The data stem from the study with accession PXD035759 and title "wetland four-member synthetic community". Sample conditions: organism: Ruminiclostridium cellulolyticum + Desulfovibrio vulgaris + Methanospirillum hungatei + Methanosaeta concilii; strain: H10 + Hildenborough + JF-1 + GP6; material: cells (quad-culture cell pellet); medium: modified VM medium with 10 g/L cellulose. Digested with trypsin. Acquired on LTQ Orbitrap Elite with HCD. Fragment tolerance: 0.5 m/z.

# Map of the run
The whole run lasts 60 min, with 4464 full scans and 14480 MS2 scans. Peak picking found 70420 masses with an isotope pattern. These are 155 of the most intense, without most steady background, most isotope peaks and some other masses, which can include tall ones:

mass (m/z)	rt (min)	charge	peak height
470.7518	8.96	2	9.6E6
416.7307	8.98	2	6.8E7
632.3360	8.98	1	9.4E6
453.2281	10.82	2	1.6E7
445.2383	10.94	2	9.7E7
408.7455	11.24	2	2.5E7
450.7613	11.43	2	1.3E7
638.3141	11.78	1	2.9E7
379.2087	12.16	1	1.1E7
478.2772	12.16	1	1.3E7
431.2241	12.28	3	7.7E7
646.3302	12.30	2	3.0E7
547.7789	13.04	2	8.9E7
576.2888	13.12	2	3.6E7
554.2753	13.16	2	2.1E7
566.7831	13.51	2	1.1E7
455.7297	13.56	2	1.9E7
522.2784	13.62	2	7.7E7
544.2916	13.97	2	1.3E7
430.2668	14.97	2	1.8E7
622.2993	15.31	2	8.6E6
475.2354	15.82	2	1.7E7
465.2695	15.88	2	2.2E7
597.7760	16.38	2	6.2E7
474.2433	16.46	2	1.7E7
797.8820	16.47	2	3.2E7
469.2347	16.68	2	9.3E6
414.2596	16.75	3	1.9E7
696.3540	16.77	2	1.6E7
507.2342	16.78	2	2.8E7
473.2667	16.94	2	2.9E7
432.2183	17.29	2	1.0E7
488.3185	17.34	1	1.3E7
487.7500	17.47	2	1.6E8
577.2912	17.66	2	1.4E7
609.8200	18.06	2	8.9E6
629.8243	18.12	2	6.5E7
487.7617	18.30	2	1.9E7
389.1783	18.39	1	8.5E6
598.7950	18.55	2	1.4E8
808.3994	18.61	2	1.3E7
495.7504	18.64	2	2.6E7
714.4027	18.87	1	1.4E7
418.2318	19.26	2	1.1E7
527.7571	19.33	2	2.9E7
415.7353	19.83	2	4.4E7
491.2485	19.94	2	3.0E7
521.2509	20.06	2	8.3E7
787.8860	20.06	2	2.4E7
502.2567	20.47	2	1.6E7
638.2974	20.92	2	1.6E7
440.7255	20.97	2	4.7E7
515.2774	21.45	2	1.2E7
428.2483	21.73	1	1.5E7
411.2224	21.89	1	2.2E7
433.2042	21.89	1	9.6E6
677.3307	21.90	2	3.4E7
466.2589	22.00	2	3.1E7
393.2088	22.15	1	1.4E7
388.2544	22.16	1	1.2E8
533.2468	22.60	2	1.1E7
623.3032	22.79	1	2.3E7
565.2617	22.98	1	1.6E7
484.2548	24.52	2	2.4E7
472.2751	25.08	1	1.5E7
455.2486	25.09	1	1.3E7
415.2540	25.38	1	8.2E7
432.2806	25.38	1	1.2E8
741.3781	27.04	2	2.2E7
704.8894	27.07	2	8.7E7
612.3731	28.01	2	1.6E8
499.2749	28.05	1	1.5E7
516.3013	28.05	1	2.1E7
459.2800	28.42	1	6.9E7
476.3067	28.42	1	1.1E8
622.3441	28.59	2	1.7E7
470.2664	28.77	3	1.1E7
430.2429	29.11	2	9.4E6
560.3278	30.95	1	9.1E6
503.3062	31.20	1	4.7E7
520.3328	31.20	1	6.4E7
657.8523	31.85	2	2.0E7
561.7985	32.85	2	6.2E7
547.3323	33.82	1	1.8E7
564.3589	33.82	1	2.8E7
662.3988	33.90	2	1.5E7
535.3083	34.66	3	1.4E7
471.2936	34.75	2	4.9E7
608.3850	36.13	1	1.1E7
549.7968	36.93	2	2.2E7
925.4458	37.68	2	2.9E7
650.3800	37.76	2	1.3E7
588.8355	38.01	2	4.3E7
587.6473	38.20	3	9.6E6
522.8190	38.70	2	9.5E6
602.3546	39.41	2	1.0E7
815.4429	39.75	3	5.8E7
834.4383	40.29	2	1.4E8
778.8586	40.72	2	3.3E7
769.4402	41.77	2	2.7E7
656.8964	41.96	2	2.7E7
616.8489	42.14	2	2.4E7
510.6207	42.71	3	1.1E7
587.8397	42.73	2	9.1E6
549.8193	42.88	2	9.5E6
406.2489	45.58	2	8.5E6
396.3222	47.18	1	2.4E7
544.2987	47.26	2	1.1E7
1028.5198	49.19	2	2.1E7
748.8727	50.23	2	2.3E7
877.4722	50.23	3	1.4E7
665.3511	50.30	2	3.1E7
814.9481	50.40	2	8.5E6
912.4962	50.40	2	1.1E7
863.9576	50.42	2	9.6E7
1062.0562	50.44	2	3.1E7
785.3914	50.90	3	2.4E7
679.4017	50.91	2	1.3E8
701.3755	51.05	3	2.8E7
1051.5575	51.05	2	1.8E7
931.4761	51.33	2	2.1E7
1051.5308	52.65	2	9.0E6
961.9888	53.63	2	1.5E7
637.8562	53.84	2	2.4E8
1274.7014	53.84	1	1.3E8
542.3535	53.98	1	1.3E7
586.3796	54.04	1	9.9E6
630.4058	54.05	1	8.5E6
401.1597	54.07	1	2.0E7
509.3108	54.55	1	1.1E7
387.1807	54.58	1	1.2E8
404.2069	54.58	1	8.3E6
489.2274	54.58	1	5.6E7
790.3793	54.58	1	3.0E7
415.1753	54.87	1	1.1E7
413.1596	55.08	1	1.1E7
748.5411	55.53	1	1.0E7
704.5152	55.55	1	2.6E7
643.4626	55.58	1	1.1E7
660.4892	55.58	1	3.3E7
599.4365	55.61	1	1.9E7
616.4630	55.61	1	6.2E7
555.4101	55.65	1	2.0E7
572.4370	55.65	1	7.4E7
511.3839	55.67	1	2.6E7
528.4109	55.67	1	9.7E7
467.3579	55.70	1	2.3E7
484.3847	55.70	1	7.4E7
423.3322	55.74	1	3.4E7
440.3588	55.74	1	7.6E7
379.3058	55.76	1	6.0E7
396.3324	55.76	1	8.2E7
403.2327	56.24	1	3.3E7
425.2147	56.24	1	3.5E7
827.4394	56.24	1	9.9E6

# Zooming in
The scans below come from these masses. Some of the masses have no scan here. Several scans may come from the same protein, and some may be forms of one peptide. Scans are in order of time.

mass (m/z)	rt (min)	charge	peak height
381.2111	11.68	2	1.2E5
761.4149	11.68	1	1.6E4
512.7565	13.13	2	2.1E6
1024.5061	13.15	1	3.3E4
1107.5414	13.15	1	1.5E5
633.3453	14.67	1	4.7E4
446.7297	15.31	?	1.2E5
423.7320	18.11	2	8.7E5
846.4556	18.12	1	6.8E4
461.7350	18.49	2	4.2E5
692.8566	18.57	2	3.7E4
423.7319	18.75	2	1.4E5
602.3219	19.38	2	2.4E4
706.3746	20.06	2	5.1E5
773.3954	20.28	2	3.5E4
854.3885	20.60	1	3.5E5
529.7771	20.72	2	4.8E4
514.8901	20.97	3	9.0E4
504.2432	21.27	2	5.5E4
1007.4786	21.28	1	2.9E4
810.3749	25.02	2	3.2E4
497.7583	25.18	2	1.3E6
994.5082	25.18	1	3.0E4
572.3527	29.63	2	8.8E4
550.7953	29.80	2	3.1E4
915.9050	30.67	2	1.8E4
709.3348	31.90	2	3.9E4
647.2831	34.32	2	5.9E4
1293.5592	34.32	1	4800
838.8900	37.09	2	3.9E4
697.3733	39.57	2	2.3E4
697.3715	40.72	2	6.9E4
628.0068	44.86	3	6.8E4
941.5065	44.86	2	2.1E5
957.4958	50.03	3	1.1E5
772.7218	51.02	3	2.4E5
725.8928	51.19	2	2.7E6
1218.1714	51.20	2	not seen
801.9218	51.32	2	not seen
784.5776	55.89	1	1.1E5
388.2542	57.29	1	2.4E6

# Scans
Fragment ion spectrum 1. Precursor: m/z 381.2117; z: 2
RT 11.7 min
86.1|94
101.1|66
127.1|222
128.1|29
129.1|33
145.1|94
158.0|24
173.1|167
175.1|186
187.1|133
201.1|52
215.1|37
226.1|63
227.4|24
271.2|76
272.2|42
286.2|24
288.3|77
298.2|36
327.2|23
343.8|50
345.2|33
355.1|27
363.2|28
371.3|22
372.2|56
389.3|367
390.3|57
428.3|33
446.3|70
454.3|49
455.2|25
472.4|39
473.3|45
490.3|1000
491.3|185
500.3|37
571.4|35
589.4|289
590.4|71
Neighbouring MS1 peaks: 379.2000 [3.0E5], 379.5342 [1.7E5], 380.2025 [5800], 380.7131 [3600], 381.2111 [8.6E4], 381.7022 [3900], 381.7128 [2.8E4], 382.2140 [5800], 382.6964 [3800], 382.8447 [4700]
Identified fragments: 175.1 [y1 +R]; 288.3 [y2 +I]; 389.3 [y3 +T]; 490.3 [y4 +T]; 589.4 [y5 +V]; 173.1 [b2 +GD]; 272.2 [b3 +V]; 271.2 [y2-NH3]; 371.3 [y3-H2O]; 472.4 [y4-H2O]; 473.3 [y4-NH3]; 571.4 [y5-H2O]; 355.1 [b4-H2O]; 145.1 [a2]; 345.2 [a4]; 446.3 [a5]; 86.1 [imm L/I]; 390.3 [y3 13C]; 491.3 [y4 13C]; 590.4 [y5 13C]
Peptide matches:
1) GDVTTIR (95%)

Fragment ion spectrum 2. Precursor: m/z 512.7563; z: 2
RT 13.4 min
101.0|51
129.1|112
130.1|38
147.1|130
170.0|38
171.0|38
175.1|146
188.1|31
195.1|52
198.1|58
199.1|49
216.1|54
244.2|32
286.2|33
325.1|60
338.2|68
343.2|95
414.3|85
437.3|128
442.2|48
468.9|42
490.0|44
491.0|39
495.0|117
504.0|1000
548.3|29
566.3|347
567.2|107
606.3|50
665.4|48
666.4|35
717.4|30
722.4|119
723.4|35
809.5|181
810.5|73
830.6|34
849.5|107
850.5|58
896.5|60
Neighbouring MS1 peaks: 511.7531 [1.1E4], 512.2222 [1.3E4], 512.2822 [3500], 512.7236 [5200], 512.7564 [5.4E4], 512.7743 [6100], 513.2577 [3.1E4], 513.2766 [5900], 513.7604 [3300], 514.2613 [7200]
Identified fragments: 175.1 [y1 +R]; 338.2 [y2 +Y]; 437.3 [y3 +V]; 566.3 [y4 +E]; 665.4 [y5 +V]; 722.4 [y6 +G]; 809.5 [y7 +S]; 896.5 [y8 +S]; 216.1 [b2 +QS]; 548.3 [y4-H2O]; 198.1 [b2-H2O]; 286.2 [b3-NH3]; 343.2 [b4-NH3]; 442.2 [b5-NH3]; 101.0 [a1]; 188.1 [a2]; 504.0 [p-H2O 2+]; 567.2 [y4 13C]; 723.4 [y6 13C]; 810.5 [y7 13C]
Peptide matches:
1) QSSGVEVYR (99%)

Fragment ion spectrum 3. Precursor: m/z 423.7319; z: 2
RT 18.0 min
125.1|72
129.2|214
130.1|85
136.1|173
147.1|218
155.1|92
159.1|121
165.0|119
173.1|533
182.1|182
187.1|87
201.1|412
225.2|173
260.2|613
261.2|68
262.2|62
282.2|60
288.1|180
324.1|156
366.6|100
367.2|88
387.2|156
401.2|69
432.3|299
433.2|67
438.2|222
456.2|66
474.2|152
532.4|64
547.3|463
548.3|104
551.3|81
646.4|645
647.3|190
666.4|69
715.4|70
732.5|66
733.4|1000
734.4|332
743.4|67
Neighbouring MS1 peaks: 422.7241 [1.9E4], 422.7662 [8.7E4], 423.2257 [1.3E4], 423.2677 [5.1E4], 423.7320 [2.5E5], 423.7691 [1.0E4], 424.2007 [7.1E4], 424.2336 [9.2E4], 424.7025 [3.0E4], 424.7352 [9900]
Identified fragments: 147.1 [y1 +K]; 260.2 [y2 +I]; 432.3 [y4 +GD]; 547.3 [y5 +D]; 646.4 [y6 +V]; 324.1 [y6 2+]; 733.4 [y7 +S]; 367.2 [y7 2+]; 201.1 [b2 +LS]; 129.2 [y1-H2O]; 715.4 [y7-H2O]; 282.2 [b3-H2O]; 173.1 [a2]; 387.2 [a4]; 433.2 [y4 13C]; 548.3 [y5 13C]; 647.3 [y6 13C]; 734.4 [y7 13C]
Peptide matches:
1) LSVDGDIK (99%)

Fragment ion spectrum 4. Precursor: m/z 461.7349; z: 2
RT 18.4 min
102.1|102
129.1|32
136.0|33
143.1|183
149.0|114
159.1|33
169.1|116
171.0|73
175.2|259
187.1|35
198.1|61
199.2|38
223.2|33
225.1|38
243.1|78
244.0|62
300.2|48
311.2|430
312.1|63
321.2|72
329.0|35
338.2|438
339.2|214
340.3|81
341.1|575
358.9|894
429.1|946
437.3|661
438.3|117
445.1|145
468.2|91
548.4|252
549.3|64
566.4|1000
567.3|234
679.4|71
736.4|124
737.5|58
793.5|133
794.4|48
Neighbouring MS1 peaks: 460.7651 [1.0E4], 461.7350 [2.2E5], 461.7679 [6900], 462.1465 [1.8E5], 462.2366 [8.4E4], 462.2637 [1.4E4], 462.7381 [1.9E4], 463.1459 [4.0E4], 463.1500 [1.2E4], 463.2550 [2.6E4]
Identified fragments: 175.2 [y1 +R]; 338.2 [y2 +Y]; 437.3 [y3 +V]; 566.4 [y4 +E]; 679.4 [y5 +L]; 736.4 [y6 +G]; 793.5 [y7 +G]; 187.1 [b2 +EG]; 321.2 [y2-NH3]; 548.4 [y4-H2O]; 169.1 [b2-H2O]; 468.2 [b5-H2O]; 102.1 [a1]; 159.1 [a2]; 136.0 [imm Y]; 438.3 [y3 13C]; 737.5 [y6 13C]; 794.4 [y7 13C]
Peptide matches:
1) EGGLEVYR (99%)

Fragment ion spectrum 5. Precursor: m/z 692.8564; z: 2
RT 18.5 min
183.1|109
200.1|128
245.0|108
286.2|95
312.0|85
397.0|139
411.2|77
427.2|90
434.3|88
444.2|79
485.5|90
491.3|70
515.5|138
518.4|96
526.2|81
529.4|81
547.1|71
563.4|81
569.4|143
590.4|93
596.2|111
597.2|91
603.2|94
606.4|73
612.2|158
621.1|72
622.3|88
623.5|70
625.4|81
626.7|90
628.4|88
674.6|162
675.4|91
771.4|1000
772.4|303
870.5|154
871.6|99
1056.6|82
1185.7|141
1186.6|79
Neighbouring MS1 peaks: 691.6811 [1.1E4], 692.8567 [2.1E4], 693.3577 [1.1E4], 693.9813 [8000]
Identified fragments: 674.6 [y7]; 771.4 [y8 +P]; 870.5 [y9 +V]; 1056.6 [y11 +DA]; 1185.7 [y12 +E]; 200.1 [b2 +AQ]; 444.2 [b4 +ED]; 515.5 [b5 +A]; 183.1 [b2-NH3]; 312.0 [b3-NH3]; 427.2 [b4-NH3]; 596.2 [b6-H2O]; 772.4 [y8 13C]; 871.6 [y9 13C]; 1186.6 [y12 13C]
Peptide matches:
1) AQEDAVPGANATIK (90%)

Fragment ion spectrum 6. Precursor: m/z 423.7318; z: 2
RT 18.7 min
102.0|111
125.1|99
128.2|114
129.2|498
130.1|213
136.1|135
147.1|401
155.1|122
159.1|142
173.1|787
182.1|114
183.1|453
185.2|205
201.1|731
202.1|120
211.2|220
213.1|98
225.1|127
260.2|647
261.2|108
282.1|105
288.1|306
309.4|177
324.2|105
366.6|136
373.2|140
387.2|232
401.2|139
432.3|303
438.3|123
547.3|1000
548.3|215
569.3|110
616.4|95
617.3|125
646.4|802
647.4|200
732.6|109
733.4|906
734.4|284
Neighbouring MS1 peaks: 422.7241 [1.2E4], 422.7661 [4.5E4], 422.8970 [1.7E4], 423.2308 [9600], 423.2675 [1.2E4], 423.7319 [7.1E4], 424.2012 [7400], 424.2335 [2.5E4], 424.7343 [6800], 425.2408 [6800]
Same precursor as scan 3. Recurring here: scan 3's b2, y1, y2, y4, y5, y6 and y7.
Identified fragments: 147.1 [y1 +K]; 260.2 [y2 +I]; 432.3 [y4 +GD]; 547.3 [y5 +D]; 646.4 [y6 +V]; 733.4 [y7 +S]; 201.1 [b2 +LS]; 129.2 [y1-H2O]; 183.1 [b2-H2O]; 569.3 [b6-H2O]; 173.1 [a2]; 387.2 [a4]; 548.3 [y5 13C]; 647.4 [y6 13C]; 734.4 [y7 13C]
Peptide matches:
1) LSVDGDIK (99%)

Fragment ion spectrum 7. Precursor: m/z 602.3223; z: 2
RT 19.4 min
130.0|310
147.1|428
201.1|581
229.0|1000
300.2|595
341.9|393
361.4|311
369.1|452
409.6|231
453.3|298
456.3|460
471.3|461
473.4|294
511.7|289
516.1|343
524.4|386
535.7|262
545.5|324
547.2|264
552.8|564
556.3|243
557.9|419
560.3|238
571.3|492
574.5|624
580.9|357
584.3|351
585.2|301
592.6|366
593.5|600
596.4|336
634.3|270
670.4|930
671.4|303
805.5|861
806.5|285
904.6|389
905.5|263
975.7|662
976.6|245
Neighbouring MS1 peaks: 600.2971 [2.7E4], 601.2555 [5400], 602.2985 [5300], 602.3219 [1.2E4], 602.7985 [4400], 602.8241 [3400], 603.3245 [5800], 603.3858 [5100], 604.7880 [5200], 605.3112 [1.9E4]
Identified fragments: 147.1 [y1 +K]; 471.3 [y4 +PQV]; 634.3 [y5 +Y]; 805.5 [y7 +GN]; 904.6 [y8 +V]; 975.7 [y9 +A]; 552.8 [y10 2+ +E]; 229.0 [b2 +VE]; 300.2 [b3 +A]; 456.3 [b5 +VG]; 453.3 [y4-H2O]; 201.1 [a2]; 593.5 [p-H2O 2+]; 806.5 [y7 13C]; 905.5 [y8 13C]; 976.6 [y9 13C]
Peptide matches:
1) VEAVGNYPQVK (99%)

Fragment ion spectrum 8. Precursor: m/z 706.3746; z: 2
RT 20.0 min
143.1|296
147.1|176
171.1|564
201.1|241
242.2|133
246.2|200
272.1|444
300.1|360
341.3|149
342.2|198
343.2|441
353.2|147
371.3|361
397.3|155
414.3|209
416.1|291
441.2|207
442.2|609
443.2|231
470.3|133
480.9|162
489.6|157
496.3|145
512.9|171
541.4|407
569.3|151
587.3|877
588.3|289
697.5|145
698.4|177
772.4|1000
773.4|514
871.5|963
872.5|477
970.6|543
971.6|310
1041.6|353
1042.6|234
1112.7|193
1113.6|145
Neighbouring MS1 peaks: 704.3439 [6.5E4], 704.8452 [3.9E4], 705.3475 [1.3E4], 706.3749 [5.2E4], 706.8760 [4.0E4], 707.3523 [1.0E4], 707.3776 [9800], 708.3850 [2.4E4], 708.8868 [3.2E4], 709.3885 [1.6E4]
Identified fragments: 147.1 [y1 +K]; 246.2 [y2 +V]; 587.3 [y5 +PDE]; 772.4 [y7 +GQ]; 871.5 [y8 +V]; 970.6 [y9 +V]; 1041.6 [y10 +A]; 1112.7 [y11 +A]; 171.1 [b2 +VA]; 300.1 [b3 +E]; 371.3 [b4 +A]; 442.2 [b5 +A]; 541.4 [b6 +V]; 569.3 [y5-H2O]; 698.4 [y6-NH3]; 353.2 [b4-H2O]; 143.1 [a2]; 272.1 [a3]; 414.3 [a5]; 443.2 [b5 13C]; 588.3 [y5 13C]; 773.4 [y7 13C]; 872.5 [y8 13C]; 971.6 [y9 13C]; 1042.6 [y10 13C]; 1113.6 [y11 13C]
Peptide matches:
1) VAEAAVVGQPDEVK (99%)

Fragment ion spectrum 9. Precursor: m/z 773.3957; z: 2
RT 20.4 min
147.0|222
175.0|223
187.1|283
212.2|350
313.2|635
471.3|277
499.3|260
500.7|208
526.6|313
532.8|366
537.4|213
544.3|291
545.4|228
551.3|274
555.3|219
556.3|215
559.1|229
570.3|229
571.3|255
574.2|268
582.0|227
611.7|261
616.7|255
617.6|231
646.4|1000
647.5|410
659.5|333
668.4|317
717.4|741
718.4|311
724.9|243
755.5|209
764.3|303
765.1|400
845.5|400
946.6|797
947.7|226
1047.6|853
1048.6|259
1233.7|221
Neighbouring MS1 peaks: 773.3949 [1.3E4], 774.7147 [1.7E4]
Identified fragments: -
Peptide matches: no reliable match

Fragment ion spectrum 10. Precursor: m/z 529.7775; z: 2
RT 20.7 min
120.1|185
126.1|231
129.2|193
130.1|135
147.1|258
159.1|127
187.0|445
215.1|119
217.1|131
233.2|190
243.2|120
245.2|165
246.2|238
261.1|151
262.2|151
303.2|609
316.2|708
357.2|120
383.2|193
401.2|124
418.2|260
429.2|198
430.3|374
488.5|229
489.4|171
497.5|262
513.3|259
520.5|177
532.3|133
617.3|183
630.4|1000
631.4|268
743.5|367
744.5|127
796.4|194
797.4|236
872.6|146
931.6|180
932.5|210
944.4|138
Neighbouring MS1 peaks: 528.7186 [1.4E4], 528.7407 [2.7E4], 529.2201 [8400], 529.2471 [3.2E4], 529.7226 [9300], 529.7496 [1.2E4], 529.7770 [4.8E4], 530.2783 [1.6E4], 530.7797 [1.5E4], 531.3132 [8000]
Identified fragments: 303.2 [y2 +QR]; 418.2 [y3 +D]; 630.4 [y5 +VL]; 743.5 [y6 +I]; 872.6 [y7 +E]; 187.0 [b2 +AD]; 316.2 [b3 +E]; 429.2 [b4 +I]; 513.3 [y4-H2O]; 159.1 [a2]; 401.2 [y3-NH3 or a4]; 631.4 [y5 13C]; 744.5 [y6 13C]
Peptide matches:
1) ADEIVLDQR (99%)

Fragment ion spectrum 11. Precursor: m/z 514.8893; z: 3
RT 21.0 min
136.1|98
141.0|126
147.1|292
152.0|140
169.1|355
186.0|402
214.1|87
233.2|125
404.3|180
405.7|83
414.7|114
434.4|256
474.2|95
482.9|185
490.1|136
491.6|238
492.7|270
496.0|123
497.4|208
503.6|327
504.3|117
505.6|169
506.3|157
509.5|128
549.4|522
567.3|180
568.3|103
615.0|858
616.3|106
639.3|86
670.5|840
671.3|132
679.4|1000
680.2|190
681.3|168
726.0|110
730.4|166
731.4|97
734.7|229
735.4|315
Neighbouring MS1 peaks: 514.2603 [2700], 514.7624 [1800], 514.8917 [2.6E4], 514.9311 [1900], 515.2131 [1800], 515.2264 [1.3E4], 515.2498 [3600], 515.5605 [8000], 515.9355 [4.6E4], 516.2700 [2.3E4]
Identified fragments: 147.1 [y1 +K]; 404.3 [y4 +GSI]; 567.3 [y5 +Y]; 730.4 [y6 +Y]; 434.4 [y7 2+ +H]; 491.6 [y8 2+ +D]; 549.4 [y9 2+ +D]; 615.0 [y10 2+ +M]; 679.4 [y11 2+ +E]; 186.0 [b2 +GQ]; 670.5 [y11-H2O 2+]; 169.1 [b2-NH3]; 136.1 [imm Y]; 731.4 [y6 13C]
Peptide matches:
1) GQEMDDHYYGSIK (99%)

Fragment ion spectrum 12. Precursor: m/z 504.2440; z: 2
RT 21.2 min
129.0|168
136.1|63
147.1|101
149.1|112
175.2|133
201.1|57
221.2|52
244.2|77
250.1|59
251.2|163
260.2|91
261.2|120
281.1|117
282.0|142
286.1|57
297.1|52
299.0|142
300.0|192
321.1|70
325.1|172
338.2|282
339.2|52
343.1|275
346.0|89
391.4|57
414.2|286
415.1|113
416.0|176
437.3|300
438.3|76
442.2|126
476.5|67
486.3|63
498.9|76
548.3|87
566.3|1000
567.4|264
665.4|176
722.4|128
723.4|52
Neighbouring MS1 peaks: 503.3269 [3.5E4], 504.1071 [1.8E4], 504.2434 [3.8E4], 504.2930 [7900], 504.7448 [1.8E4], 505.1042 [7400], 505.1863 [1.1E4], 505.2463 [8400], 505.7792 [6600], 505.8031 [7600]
Compared with scan 2, this peptide measures about 17.02 Da lighter. The peaks in common include scan 2's y1, y2, y3, y4, y5 and y6.
Identified fragments: 175.2 [y1 +R]; 338.2 [y2 +Y]; 437.3 [y3 +V]; 566.3 [y4 +E]; 665.4 [y5 +V]; 722.4 [y6 +G]; 286.1 [b3 +(pyro)-QSS]; 343.1 [b4 +G]; 442.2 [b5 +V]; 321.1 [y2-NH3]; 325.1 [b4-H2O]; 136.1 [imm Y]; 438.3 [y3 13C]; 567.4 [y4 13C]; 723.4 [y6 13C]
Peptide matches:
1) (pyro)-QSSGVEVYR (99%)

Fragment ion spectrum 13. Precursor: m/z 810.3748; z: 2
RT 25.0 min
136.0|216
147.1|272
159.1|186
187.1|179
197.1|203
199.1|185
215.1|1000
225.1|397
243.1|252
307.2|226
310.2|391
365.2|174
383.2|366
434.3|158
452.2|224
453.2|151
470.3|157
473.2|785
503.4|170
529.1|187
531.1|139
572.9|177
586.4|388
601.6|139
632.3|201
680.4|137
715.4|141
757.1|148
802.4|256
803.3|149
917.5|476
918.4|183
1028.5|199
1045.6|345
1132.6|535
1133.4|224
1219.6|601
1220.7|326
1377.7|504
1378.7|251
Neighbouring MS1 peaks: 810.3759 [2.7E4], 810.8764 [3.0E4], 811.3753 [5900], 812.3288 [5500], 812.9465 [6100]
Identified fragments: 147.1 [y1 +K]; 310.2 [y2 +Y]; 473.2 [y3 +Y]; 586.4 [y4 +I]; 715.4 [y5 +E]; 802.4 [y6 +S]; 917.5 [y7 +D]; 1045.6 [y8 +Q]; 1132.6 [y9 +S]; 1219.6 [y10 +S]; 1377.7 [y12 +GT]; 243.1 [b2 +EL]; 1028.5 [y8-NH3]; 680.4 [y12-H2O 2+]; 225.1 [b2-H2O]; 383.2 [b4-H2O]; 470.3 [b5-H2O]; 215.1 [a2]; 136.0 [imm Y]; 803.3 [y6 13C]; 918.4 [y7 13C]; 1133.4 [y9 13C]; 1220.7 [y10 13C]; 1378.7 [y12 13C]
Peptide matches:
1) ELGTSSQDSEIYYK (99%)

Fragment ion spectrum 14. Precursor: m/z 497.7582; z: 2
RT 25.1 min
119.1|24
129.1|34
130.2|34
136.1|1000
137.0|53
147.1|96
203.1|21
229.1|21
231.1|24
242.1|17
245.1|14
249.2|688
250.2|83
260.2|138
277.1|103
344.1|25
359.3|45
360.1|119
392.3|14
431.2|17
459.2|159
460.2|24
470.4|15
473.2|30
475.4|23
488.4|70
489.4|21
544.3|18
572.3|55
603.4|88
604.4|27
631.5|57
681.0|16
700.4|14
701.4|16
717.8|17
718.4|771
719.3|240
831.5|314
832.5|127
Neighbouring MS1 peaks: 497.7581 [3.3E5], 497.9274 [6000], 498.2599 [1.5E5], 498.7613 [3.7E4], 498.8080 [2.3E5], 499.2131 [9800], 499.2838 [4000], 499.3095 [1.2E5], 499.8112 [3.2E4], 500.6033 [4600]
Identified fragments: 147.1 [y1 +K]; 260.2 [y2 +I]; 359.3 [y3 +V]; 488.4 [y4 +E]; 603.4 [y5 +D]; 718.4 [y6 +D]; 360.1 [y6 2+]; 831.5 [y7 +L]; 277.1 [b2 +YL]; 392.3 [b3 +D]; 129.1 [y1-H2O]; 700.4 [y6-H2O]; 249.2 [a2]; 489.4 [y4 13C]; 604.4 [y5 13C]; 719.3 [y6 13C]; 832.5 [y7 13C]
Peptide matches:
1) YLDDEVIK (99%)

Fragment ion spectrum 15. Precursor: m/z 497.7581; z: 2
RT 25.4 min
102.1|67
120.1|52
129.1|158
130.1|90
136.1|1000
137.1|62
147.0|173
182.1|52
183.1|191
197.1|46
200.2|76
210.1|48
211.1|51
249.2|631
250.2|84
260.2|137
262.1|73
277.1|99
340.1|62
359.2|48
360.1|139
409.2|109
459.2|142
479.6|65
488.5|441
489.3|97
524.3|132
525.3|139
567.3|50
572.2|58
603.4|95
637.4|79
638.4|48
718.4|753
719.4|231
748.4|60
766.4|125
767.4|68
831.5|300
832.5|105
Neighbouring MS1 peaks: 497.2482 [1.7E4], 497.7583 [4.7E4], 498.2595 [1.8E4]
The same precursor as scan 14 and at about the same time. Shared peaks include that scan's y1, y2, y3, y4, y5, y6, y6 2+ and y7.
Identified fragments: 147.0 [y1 +K]; 260.2 [y2 +I]; 359.2 [y3 +V]; 488.5 [y4 +E]; 603.4 [y5 +D]; 718.4 [y6 +D]; 360.1 [y6 2+]; 831.5 [y7 +L]; 277.1 [b2 +YL]; 129.1 [y1-H2O]; 249.2 [a2]; 719.4 [y6 13C]; 832.5 [y7 13C]
Peptide matches:
1) YLDDEVIK (99%)

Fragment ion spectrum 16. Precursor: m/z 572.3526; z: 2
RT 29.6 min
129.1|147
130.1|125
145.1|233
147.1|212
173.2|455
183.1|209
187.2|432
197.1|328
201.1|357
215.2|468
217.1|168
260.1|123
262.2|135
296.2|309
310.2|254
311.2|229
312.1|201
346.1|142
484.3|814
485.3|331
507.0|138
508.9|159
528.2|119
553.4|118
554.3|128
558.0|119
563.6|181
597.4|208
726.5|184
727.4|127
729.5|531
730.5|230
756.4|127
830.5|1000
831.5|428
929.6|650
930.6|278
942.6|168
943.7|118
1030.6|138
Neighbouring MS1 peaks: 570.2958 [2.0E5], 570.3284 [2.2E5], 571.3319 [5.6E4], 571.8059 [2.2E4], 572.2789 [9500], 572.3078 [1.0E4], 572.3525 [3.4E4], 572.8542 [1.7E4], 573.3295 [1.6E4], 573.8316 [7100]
Identified fragments: 147.1 [y1 +K]; 260.1 [y2 +I]; 729.5 [y7]; 830.5 [y8 +T]; 929.6 [y9 +V]; 1030.6 [y10 +T]; 215.2 [b2 +LT]; 129.1 [y1-H2O]; 553.4 [y5-H2O]; 507.0 [y10-H2O 2+]; 197.1 [b2-H2O]; 296.2 [b3-H2O]; 187.2 [a2]; 563.6 [p-H2O 2+]; 730.5 [y7 13C]; 831.5 [y8 13C]; 930.6 [y9 13C]
Peptide matches:
1) LTVTGTPTIIK (99%)

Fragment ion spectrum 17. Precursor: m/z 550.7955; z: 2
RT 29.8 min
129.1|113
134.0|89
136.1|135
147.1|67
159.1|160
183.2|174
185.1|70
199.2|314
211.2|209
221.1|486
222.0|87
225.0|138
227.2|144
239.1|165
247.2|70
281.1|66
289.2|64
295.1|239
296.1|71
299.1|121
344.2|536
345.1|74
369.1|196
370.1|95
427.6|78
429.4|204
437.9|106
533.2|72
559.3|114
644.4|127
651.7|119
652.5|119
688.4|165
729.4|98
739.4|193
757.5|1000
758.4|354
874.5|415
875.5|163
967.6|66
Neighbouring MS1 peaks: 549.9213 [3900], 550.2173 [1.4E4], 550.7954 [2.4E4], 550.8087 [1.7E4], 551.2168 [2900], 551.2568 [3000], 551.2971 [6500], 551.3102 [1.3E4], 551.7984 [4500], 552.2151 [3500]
Identified fragments: 134.0 [y1 +D]; 247.2 [y2 +L]; 344.2 [y3 +P]; 758.4 [y7]; 644.4 [b6]; 757.5 [b7 +L]; 967.6 [b9 +PL]; 739.4 [b7-H2O]; 559.3 [a5]; 729.4 [a7]
Peptide matches:
1) KTIDEGLPLD (99%)

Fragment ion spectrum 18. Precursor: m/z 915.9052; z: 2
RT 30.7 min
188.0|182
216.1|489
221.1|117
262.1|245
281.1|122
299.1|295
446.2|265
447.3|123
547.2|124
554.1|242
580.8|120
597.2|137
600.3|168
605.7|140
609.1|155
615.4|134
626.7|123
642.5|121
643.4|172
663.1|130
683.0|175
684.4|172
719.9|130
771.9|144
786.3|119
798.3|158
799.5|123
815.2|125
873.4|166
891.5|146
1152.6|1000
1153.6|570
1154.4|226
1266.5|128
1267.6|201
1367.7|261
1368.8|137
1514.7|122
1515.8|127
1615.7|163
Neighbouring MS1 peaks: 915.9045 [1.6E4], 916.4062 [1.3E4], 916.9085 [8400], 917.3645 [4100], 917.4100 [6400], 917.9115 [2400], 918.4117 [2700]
Identified fragments: 262.1 [y2 +KD]; 554.1 [y4 +YE]; 798.3 [y6 +DE]; 1152.6 [y10]; 1266.5 [y11 +N]; 1367.7 [y12 +T]; 684.4 [y12 2+]; 1514.7 [y13 +F]; 1615.7 [y14 +T]; 216.1 [b2 +NT]; 299.1 [b3-H2O]; 446.2 [b4-H2O]; 547.2 [b5-H2O]; 188.0 [a2]; 1153.6 [y10 13C]; 1368.8 [y12 13C]; 1515.8 [y13 13C]
Peptide matches:
1) NTTFTNPSGIDEYEKD (99%)

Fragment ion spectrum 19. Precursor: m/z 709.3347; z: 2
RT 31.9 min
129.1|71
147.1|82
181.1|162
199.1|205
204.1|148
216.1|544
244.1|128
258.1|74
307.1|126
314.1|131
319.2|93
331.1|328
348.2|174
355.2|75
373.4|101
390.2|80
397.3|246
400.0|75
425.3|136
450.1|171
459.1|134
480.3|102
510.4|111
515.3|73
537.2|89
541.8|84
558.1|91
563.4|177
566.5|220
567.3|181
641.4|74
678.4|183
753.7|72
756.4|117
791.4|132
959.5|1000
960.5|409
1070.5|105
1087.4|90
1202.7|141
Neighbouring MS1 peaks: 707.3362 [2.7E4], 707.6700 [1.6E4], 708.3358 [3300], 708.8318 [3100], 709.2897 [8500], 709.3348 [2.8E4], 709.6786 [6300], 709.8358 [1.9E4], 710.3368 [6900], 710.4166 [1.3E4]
Identified fragments: 147.1 [y1 +K]; 204.1 [y2 +G]; 319.2 [y3 +D]; 450.1 [y4 +M]; 563.4 [y5 +L]; 678.4 [y6 +D]; 791.4 [y7 +I]; 959.5 [y9 +PA]; 480.3 [y9 2+]; 1087.4 [y10 +Q]; 1202.7 [y11 +D]; 216.1 [b2 +SQ]; 331.1 [b3 +D]; 459.1 [b4 +Q]; 129.1 [y1-H2O]; 1070.5 [y10-NH3]; 199.1 [b2-NH3]; 314.1 [b3-NH3]; 960.5 [y9 13C]
Peptide matches:
1) SQDQPAIDLMDGK (99%)

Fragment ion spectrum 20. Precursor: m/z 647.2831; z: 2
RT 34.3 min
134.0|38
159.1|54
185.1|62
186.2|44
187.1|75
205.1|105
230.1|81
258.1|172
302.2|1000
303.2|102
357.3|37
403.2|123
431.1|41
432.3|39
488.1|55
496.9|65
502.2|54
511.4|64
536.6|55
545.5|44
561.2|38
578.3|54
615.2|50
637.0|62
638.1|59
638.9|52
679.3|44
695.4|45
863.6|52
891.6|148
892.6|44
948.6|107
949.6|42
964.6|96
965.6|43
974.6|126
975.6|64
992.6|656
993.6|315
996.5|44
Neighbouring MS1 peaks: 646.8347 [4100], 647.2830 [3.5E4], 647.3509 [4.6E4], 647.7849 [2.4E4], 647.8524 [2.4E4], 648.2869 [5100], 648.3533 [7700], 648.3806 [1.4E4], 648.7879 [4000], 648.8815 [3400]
Identified fragments: 134.0 [y1 +D]; 205.1 [y2 +A]; 578.3 [y6]; 679.3 [y7 +T]; 258.1 [b2 +AW]; 502.2 [b4 +ED]; 615.2 [b5 +L]; 187.1 [y2-H2O]; 302.2 [y3-NH3]; 403.2 [y4-NH3]; 561.2 [y6-NH3]; 230.1 [a2]; 159.1 [imm W]
Peptide matches:
1) AWEDLTTGTNAD (99%)

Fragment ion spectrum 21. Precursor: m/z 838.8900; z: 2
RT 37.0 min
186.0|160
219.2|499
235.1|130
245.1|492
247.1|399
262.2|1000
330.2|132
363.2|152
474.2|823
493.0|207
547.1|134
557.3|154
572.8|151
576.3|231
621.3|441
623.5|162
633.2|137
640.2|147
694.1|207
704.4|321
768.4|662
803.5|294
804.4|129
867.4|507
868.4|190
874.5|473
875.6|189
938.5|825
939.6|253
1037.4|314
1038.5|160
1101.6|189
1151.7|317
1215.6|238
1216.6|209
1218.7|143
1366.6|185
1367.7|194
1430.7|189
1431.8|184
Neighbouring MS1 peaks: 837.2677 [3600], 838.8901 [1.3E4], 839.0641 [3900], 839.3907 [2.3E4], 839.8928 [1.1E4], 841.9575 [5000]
Identified fragments: 262.2 [y2 +SR]; 474.2 [y4 +PD]; 621.3 [y5 +M(ox)]; 768.4 [y6 +F]; 867.4 [y7 +V]; 938.5 [y8 +A]; 1101.6 [y9 +Y]; 1215.6 [y10 +N]; 1430.7 [y13 +SGA]; 247.1 [b2 +VF]; 576.3 [b6]; 219.2 [a2]; 363.2 [a4]; 868.4 [y7 13C]; 939.6 [y8 13C]; 1216.6 [y10 13C]; 1431.8 [y13 13C]
Peptide matches:
1) VFSGANYAVFM(ox)PDSR (99%)

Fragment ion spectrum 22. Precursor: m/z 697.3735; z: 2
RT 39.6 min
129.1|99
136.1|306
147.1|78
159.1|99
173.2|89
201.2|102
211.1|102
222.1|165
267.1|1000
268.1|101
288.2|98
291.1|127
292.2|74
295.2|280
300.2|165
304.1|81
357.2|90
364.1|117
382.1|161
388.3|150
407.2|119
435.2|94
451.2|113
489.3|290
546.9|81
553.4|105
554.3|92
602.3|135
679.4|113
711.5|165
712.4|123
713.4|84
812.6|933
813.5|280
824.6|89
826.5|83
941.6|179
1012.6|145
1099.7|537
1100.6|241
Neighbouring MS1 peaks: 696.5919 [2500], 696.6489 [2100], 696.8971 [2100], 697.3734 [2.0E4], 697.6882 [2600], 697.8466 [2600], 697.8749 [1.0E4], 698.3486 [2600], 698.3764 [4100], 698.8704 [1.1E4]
Identified fragments: 147.1 [y1 +K]; 388.3 [y4 +GAI]; 489.3 [y5 +T]; 602.3 [y6 +I]; 812.6 [y8 +PL]; 941.6 [y9 +E]; 1012.6 [y10 +A]; 1099.7 [y11 +S]; 295.2 [b2 +MY]; 382.1 [b3 +S]; 679.4 [b6 +AEP]; 129.1 [y1-H2O]; 364.1 [b3-H2O]; 435.2 [b4-H2O]; 267.1 [a2]; 136.1 [imm Y]; 813.5 [y8 13C]; 1100.6 [y11 13C]
Peptide matches:
1) MYSAEPLITGAIK (99%)

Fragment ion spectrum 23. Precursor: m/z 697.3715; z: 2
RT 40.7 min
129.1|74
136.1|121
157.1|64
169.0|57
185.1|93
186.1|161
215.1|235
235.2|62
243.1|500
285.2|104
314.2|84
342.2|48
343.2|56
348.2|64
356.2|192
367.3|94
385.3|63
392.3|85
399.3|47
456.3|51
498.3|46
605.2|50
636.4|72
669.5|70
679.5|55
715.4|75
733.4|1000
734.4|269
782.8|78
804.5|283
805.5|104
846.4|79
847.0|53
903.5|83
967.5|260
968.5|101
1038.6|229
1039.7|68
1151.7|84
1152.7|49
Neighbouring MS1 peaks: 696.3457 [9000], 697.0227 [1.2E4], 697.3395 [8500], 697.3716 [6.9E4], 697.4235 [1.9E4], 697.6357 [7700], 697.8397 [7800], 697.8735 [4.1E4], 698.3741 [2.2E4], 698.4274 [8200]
Identified fragments: 392.3 [y4]; 636.4 [y6 +PF]; 733.4 [y7 +P]; 367.3 [y7 2+]; 804.5 [y8 +A]; 967.5 [y9 +Y]; 1038.6 [y10 +A]; 1151.7 [y11 +L]; 243.1 [b2 +LE]; 356.2 [b3 +L]; 129.1 [y1-H2O]; 715.4 [y7-H2O]; 215.1 [a2]; 399.3 [a4]; 136.1 [imm Y]; 734.4 [y7 13C]; 805.5 [y8 13C]; 968.5 [y9 13C]; 1039.7 [y10 13C]; 1152.7 [y11 13C]
Peptide matches:
1) LELAYAPPFSSAK (99%)

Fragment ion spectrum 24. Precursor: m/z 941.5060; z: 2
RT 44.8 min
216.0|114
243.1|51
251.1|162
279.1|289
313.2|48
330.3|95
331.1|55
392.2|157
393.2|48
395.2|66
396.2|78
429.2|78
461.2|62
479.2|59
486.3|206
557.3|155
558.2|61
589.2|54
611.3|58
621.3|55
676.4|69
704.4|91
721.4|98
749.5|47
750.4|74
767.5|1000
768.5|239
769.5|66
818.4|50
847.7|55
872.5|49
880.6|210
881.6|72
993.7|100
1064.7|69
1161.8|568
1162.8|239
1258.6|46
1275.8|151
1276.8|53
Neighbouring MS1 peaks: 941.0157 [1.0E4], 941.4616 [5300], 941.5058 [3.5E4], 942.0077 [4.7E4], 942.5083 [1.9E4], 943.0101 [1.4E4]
Identified fragments: 429.2 [y4]; 486.3 [y5 +G]; 557.3 [y6 +A]; 767.5 [y8 +PL]; 880.6 [y9 +I]; 993.7 [y10 +L]; 1064.7 [y11 +A]; 1161.8 [y12 +P]; 1275.8 [y13 +N]; 279.1 [b2 +DY]; 392.2 [b3 +I]; 479.2 [b4 +S]; 721.4 [b6 +QN]; 818.4 [b7 +P]; 243.1 [y2-H2O]; 749.5 [y8-H2O]; 750.4 [y8-NH3]; 461.2 [b4-H2O]; 589.2 [b5-H2O]; 704.4 [b6-NH3]; 872.5 [b8-NH3]; 251.1 [a2]; 393.2 [b3 13C]; 558.2 [y6 13C]; 768.5 [y8 13C]; 881.6 [y9 13C]; 1162.8 [y12 13C]; 1276.8 [y13 13C]
Peptide matches:
1) DYISQNPALIPLAGPANK (99%)

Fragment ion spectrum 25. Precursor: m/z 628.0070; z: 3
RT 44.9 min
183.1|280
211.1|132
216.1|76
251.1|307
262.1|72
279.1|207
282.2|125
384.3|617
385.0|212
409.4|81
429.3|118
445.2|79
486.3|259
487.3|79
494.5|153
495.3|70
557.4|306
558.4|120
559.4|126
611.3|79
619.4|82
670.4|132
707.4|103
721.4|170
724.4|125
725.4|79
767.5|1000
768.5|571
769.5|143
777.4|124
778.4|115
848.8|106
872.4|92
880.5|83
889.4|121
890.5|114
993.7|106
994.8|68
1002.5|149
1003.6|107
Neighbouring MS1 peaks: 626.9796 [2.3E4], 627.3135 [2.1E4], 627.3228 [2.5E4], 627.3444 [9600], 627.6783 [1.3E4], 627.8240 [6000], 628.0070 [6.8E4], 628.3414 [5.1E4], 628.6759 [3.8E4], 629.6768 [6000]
Same neutral mass as scan 24, in a different charge state and at about the same time. Recurring here: that scan's b2, b6, y4, y5, y6, y8, y9 and y10.
Identified fragments: 429.3 [y4]; 486.3 [y5 +G]; 557.4 [y6 +A]; 670.4 [y7 +L]; 767.5 [y8 +P]; 384.3 [y8 2+]; 880.5 [y9 +I]; 993.7 [y10 +L]; 279.1 [b2 +DY]; 721.4 [b6]; 889.4 [b8 +PA]; 445.2 [b8 2+]; 1002.5 [b9 +L]; 262.1 [b2-NH3]; 872.4 [b8-NH3]; 251.1 [a2]; 487.3 [y5 13C]; 768.5 [y8 13C]; 994.8 [y10 13C]; 1003.6 [b9 13C]
Peptide matches:
1) DYISQNPALIPLAGPANK (99%)

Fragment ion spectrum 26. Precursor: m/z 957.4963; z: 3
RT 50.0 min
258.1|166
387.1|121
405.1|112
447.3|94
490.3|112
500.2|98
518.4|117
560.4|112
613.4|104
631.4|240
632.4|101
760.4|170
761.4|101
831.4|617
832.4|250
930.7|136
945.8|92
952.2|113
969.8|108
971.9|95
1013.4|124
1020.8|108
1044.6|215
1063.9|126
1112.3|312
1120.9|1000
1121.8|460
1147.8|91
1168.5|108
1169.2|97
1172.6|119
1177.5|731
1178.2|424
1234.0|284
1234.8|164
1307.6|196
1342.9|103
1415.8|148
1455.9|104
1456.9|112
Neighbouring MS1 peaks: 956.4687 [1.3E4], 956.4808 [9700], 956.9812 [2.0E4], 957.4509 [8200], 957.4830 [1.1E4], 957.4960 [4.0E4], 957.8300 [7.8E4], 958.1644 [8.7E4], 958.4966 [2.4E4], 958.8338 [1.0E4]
Identified fragments: 447.3 [y4]; 560.4 [y5 +L]; 760.4 [y7 +EA]; 831.4 [y8 +A]; 930.7 [y9 +V]; 1044.6 [y10 +N]; 1172.6 [y11 +Q]; 1415.8 [y13 +NE]; 969.8 [y18 2+]; 1013.4 [y19 2+ +S]; 1063.9 [y20 2+ +T]; 1177.5 [y22 2+ +IN]; 1234.0 [y23 2+ +L]; 1307.6 [y24 2+ +F]; 1342.9 [y25 2+ +A]; 258.1 [b3 +EGA]; 405.1 [b4 +F]; 518.4 [b5 +L]; 1455.9 [b14]; 1020.8 [b19 2+]; 387.1 [b4-H2O]; 500.2 [b5-H2O]; 490.3 [a5]; 613.4 [b6-H2O or y6-H2O]; 631.4 [y6 or b6]; 1120.9 [y21 2+ or b21 2+]; 761.4 [y7 13C]; 832.4 [y8 13C]; 1456.9 [b14 13C]
Peptide matches:
1) EGAFLINTSRGPVINEQNVAEALNTGR (99%)

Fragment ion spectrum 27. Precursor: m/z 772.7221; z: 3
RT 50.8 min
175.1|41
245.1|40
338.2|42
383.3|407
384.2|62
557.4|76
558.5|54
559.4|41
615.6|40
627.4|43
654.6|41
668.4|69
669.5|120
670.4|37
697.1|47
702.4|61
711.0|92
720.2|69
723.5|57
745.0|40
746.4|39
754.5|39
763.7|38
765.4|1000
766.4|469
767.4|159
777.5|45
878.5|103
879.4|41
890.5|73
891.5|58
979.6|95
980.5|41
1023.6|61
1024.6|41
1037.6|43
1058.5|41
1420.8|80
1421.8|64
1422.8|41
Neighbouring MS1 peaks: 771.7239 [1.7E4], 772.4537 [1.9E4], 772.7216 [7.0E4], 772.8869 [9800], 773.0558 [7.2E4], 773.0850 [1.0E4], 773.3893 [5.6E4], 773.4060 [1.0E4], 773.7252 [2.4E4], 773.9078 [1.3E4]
Identified fragments: 175.1 [y1 +R]; 338.2 [y2 +Y]; 668.4 [y6]; 765.4 [y7 +P]; 383.3 [y7 2+]; 878.5 [y8 +I]; 979.6 [y9 +T]; 557.4 [b5]; 777.5 [b7 +YG]; 890.5 [b8 +L]; 1037.6 [b9 +F]; 669.5 [b12 2+ +DNA]; 702.4 [b6-H2O]; 1420.8 [b13-H2O]; 711.0 [b13-H2O 2+]; 766.4 [y7 13C]; 879.4 [y8 13C]; 980.5 [y9 13C]; 1421.8 [b13-H2O 13C]
Peptide matches:
1) KDVTIYGLFDNATIPGGSEYR (99%)

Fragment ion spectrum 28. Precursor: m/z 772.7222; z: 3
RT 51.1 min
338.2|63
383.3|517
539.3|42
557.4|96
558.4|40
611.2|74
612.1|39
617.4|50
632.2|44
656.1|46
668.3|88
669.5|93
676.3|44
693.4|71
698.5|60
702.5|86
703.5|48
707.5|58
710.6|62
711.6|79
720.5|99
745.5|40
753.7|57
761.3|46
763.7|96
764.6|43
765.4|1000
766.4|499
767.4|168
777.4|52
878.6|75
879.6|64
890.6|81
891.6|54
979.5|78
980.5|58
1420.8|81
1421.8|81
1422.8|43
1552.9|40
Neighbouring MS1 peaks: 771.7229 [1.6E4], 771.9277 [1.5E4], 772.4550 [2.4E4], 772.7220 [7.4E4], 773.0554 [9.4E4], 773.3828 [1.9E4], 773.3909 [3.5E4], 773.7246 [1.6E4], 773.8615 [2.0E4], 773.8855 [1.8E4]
Same precursor as scan 27 and at about the same time. Recurring here: scan 27's b8, b12 2+, y2, y6, y7, y7 2+, y8 and y9.
Identified fragments: 338.2 [y2 +YR]; 668.3 [y6]; 765.4 [y7 +P]; 383.3 [y7 2+]; 878.6 [y8 +I]; 979.5 [y9 +T]; 557.4 [b5]; 720.5 [b6 +Y]; 777.4 [b7 +G]; 890.6 [b8 +L]; 669.5 [b12 2+]; 539.3 [b5-H2O]; 702.5 [b6-H2O]; 1420.8 [b13-H2O]; 1421.8 [b13-NH3]; 558.4 [b5 13C]; 766.4 [y7 13C]; 891.6 [b8 13C]; 980.5 [y9 13C]; 1422.8 [b13-NH3 13C]
Peptide matches:
1) KDVTIYGLFDNATIPGGSEYR (99%)

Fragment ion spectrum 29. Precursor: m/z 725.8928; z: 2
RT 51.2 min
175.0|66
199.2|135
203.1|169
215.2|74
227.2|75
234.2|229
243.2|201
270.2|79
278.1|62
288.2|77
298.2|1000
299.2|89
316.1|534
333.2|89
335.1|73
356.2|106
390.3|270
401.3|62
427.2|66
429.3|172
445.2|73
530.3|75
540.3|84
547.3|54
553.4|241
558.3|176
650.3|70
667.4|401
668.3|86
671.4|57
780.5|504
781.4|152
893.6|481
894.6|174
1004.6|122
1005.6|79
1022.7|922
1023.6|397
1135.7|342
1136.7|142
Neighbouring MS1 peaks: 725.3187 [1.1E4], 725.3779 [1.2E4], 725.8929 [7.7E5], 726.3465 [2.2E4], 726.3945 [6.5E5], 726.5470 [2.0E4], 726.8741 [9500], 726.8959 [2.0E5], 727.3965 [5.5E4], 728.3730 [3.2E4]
Identified fragments: 234.2 [y2 +SK]; 333.2 [y3 +V]; 390.3 [y4 +G]; 553.4 [y5 +Y]; 667.4 [y6 +N]; 780.5 [y7 +L]; 893.6 [y8 +I]; 1022.7 [y9 +E]; 1135.7 [y10 +I]; 203.1 [b2 +DS]; 316.1 [b3 +L]; 429.3 [b4 +I]; 558.3 [b5 +E]; 671.4 [b6 +I]; 650.3 [y6-NH3]; 1004.6 [y9-H2O]; 298.2 [b3-H2O]; 540.3 [b5-H2O]; 175.0 [a2]; 288.2 [a3]; 401.3 [a4]; 530.3 [a5]; 668.3 [y6 13C]; 781.4 [y7 13C]; 894.6 [y8 13C]; 1023.6 [y9 13C]; 1136.7 [y10 13C]
Peptide matches:
1) DSLIEILNYGVSK (99%)

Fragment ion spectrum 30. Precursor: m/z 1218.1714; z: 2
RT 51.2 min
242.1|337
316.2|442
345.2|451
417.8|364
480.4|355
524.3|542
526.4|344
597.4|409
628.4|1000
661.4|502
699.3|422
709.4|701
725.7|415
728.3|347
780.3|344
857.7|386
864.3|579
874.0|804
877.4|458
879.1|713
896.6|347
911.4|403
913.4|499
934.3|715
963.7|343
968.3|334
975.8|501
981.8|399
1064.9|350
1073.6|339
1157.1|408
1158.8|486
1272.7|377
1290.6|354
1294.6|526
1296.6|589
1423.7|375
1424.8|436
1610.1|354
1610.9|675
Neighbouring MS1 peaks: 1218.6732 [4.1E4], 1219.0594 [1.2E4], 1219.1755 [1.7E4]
Identified fragments: 857.7 [y8]; 1294.6 [y12]; 1423.7 [y13 +E]; 1610.1 [y15 +SV]; 242.1 [b3 +LAG]; 913.4 [b10]; 709.4 [b8-H2O]; 628.4 [y6 or b7]
Peptide matches:
1) LAGLGTDVVSVEPIQVDNPLLSAK (90%)

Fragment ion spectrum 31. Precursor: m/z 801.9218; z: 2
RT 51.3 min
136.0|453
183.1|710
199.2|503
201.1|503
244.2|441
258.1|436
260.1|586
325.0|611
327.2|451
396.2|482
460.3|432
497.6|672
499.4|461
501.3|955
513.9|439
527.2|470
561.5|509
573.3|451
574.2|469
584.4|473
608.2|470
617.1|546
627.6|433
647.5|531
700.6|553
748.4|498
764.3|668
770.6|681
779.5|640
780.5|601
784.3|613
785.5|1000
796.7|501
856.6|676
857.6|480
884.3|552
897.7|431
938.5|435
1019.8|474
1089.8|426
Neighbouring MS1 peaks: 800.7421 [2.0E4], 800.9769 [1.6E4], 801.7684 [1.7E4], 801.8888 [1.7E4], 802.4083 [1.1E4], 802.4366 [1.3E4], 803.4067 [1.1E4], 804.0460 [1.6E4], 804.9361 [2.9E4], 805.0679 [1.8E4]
Identified fragments: -
Peptide matches: no reliable match

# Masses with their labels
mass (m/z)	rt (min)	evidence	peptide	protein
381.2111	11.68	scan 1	GDVTTIR	Peptidase S74 domain-containing protein (B8I245)
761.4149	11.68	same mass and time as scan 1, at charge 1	GDVTTIR	Peptidase S74 domain-containing protein (B8I245)
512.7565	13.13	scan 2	QSSGVEVYR	Peptidase S74 domain-containing protein (B8I245)
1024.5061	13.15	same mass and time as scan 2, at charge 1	QSSGVEVYR	Peptidase S74 domain-containing protein (B8I245)
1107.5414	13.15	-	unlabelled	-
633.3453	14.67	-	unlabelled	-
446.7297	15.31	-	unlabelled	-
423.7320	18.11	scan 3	LSVDGDIK	Peptidase S74 domain-containing protein (B8I245)
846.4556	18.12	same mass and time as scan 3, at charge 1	LSVDGDIK	Peptidase S74 domain-containing protein (B8I245)
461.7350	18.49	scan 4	EGGLEVYR	Peptidase S74 domain-containing protein (B8I245)
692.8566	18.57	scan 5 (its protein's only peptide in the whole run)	AQEDAVPGANATIK	CRISPR-associated protein, CT1133 family (Q72WF8) (rests on one peptide)
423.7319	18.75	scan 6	LSVDGDIK	Peptidase S74 domain-containing protein (B8I245)
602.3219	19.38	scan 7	VEAVGNYPQVK	Peptidase S74 domain-containing protein (B8I245)
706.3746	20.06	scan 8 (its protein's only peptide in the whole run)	VAEAAVVGQPDEVK	acsA (rests on one peptide)
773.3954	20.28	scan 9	unlabelled	-
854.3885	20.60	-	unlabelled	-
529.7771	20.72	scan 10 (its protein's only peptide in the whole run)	ADEIVLDQR	atpG (rests on one peptide)
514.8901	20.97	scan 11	GQEMDDHYYGSIK	Glutamine synthetase catalytic region (B8I719)
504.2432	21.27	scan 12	(pyro)-QSSGVEVYR	Peptidase S74 domain-containing protein (B8I245)
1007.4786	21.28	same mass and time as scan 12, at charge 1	(pyro)-QSSGVEVYR	Peptidase S74 domain-containing protein (B8I245)
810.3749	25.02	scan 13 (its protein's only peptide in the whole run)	ELGTSSQDSEIYYK	Beta-ketoacyl synthase (B8I8J9) (rests on one peptide)
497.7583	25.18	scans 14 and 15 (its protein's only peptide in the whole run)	YLDDEVIK	glmM (rests on one peptide)
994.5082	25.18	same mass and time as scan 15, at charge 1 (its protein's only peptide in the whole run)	YLDDEVIK	glmM (rests on one peptide)
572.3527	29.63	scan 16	LTVTGTPTIIK	Peptidase S74 domain-containing protein (B8I245)
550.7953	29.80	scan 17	KTIDEGLPLD	Glutamine synthetase catalytic region (B8I719)
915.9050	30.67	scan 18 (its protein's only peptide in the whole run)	NTTFTNPSGIDEYEKD	serine-type D-Ala-D-Ala carboxypeptidase (B8I1C6) (rests on one peptide)
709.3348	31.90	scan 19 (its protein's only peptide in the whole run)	SQDQPAIDLMDGK	Heat shock protein Hsp20 (F4BXT6) (rests on one peptide)
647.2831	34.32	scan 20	AWEDLTTGTNAD	Peptidase S74 domain-containing protein (B8I245)
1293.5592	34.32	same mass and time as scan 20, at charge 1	AWEDLTTGTNAD	Peptidase S74 domain-containing protein (B8I245)
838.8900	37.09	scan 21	VFSGANYAVFM(ox)PDSR	Uncharacterized protein (B8I5A4)
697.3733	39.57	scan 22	MYSAEPLITGAIK	Uncharacterized protein (B8I5A4)
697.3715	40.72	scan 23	LELAYAPPFSSAK	FAD-dependent pyridine nucleotide-disulphide oxidoreductase (B8I001)
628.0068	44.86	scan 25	DYISQNPALIPLAGPANK	FAD-dependent pyridine nucleotide-disulphide oxidoreductase (B8I001)
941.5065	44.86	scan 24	DYISQNPALIPLAGPANK	FAD-dependent pyridine nucleotide-disulphide oxidoreductase (B8I001)
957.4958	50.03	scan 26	EGAFLINTSRGPVINEQNVAEALNTGR	D-isomer specific 2-hydroxyacid dehydrogenase NAD-binding (B8I1S8)
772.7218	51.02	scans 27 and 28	KDVTIYGLFDNATIPGGSEYR	Uncharacterized protein (B8I5A4)
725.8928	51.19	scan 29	DSLIEILNYGVSK	Collagenase and related protease-like protein (B8I9E2)
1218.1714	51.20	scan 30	LAGLGTDVVSVEPIQVDNPLLSAK	D-isomer specific 2-hydroxyacid dehydrogenase NAD-binding (B8I1S8)
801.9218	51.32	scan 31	unlabelled	-
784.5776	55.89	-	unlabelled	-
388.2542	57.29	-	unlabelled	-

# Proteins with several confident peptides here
- Scans 1, 2, 3, 4, 6, 7, 12, 16 and 20: 7 peptides of Peptidase S74 domain-containing protein (Ccel_1519, B8I245). These scans cover residues 50-60, 328-336, 467-478, 556-563, 669-679, 941-947 and 1787-1794 of its 1910 residues.
- Scans 11 and 17: 2 peptides of Glutamine synthetase catalytic region (Ccel_0561, B8I719). These scans cover residues 32-41 and 225-237 of its 697 residues.
- Scans 21, 22, 27 and 28: 3 peptides of Uncharacterized protein (Ccel_0297, B8I5A4). These scans cover residues 69-89, 160-172 and 316-330 of its 475 residues.
- Scans 23, 24 and 25: 2 peptides of FAD-dependent pyridine nucleotide-disulphide oxidoreductase (Ccel_1144, B8I001). These scans cover residues 291-308 and 424-436 of its 817 residues.
- Scans 26 and 30: 2 peptides of D-isomer specific 2-hydroxyacid dehydrogenase NAD-binding (Ccel_3425, B8I1S8). These scans cover residues 228-278 of its 319 residues.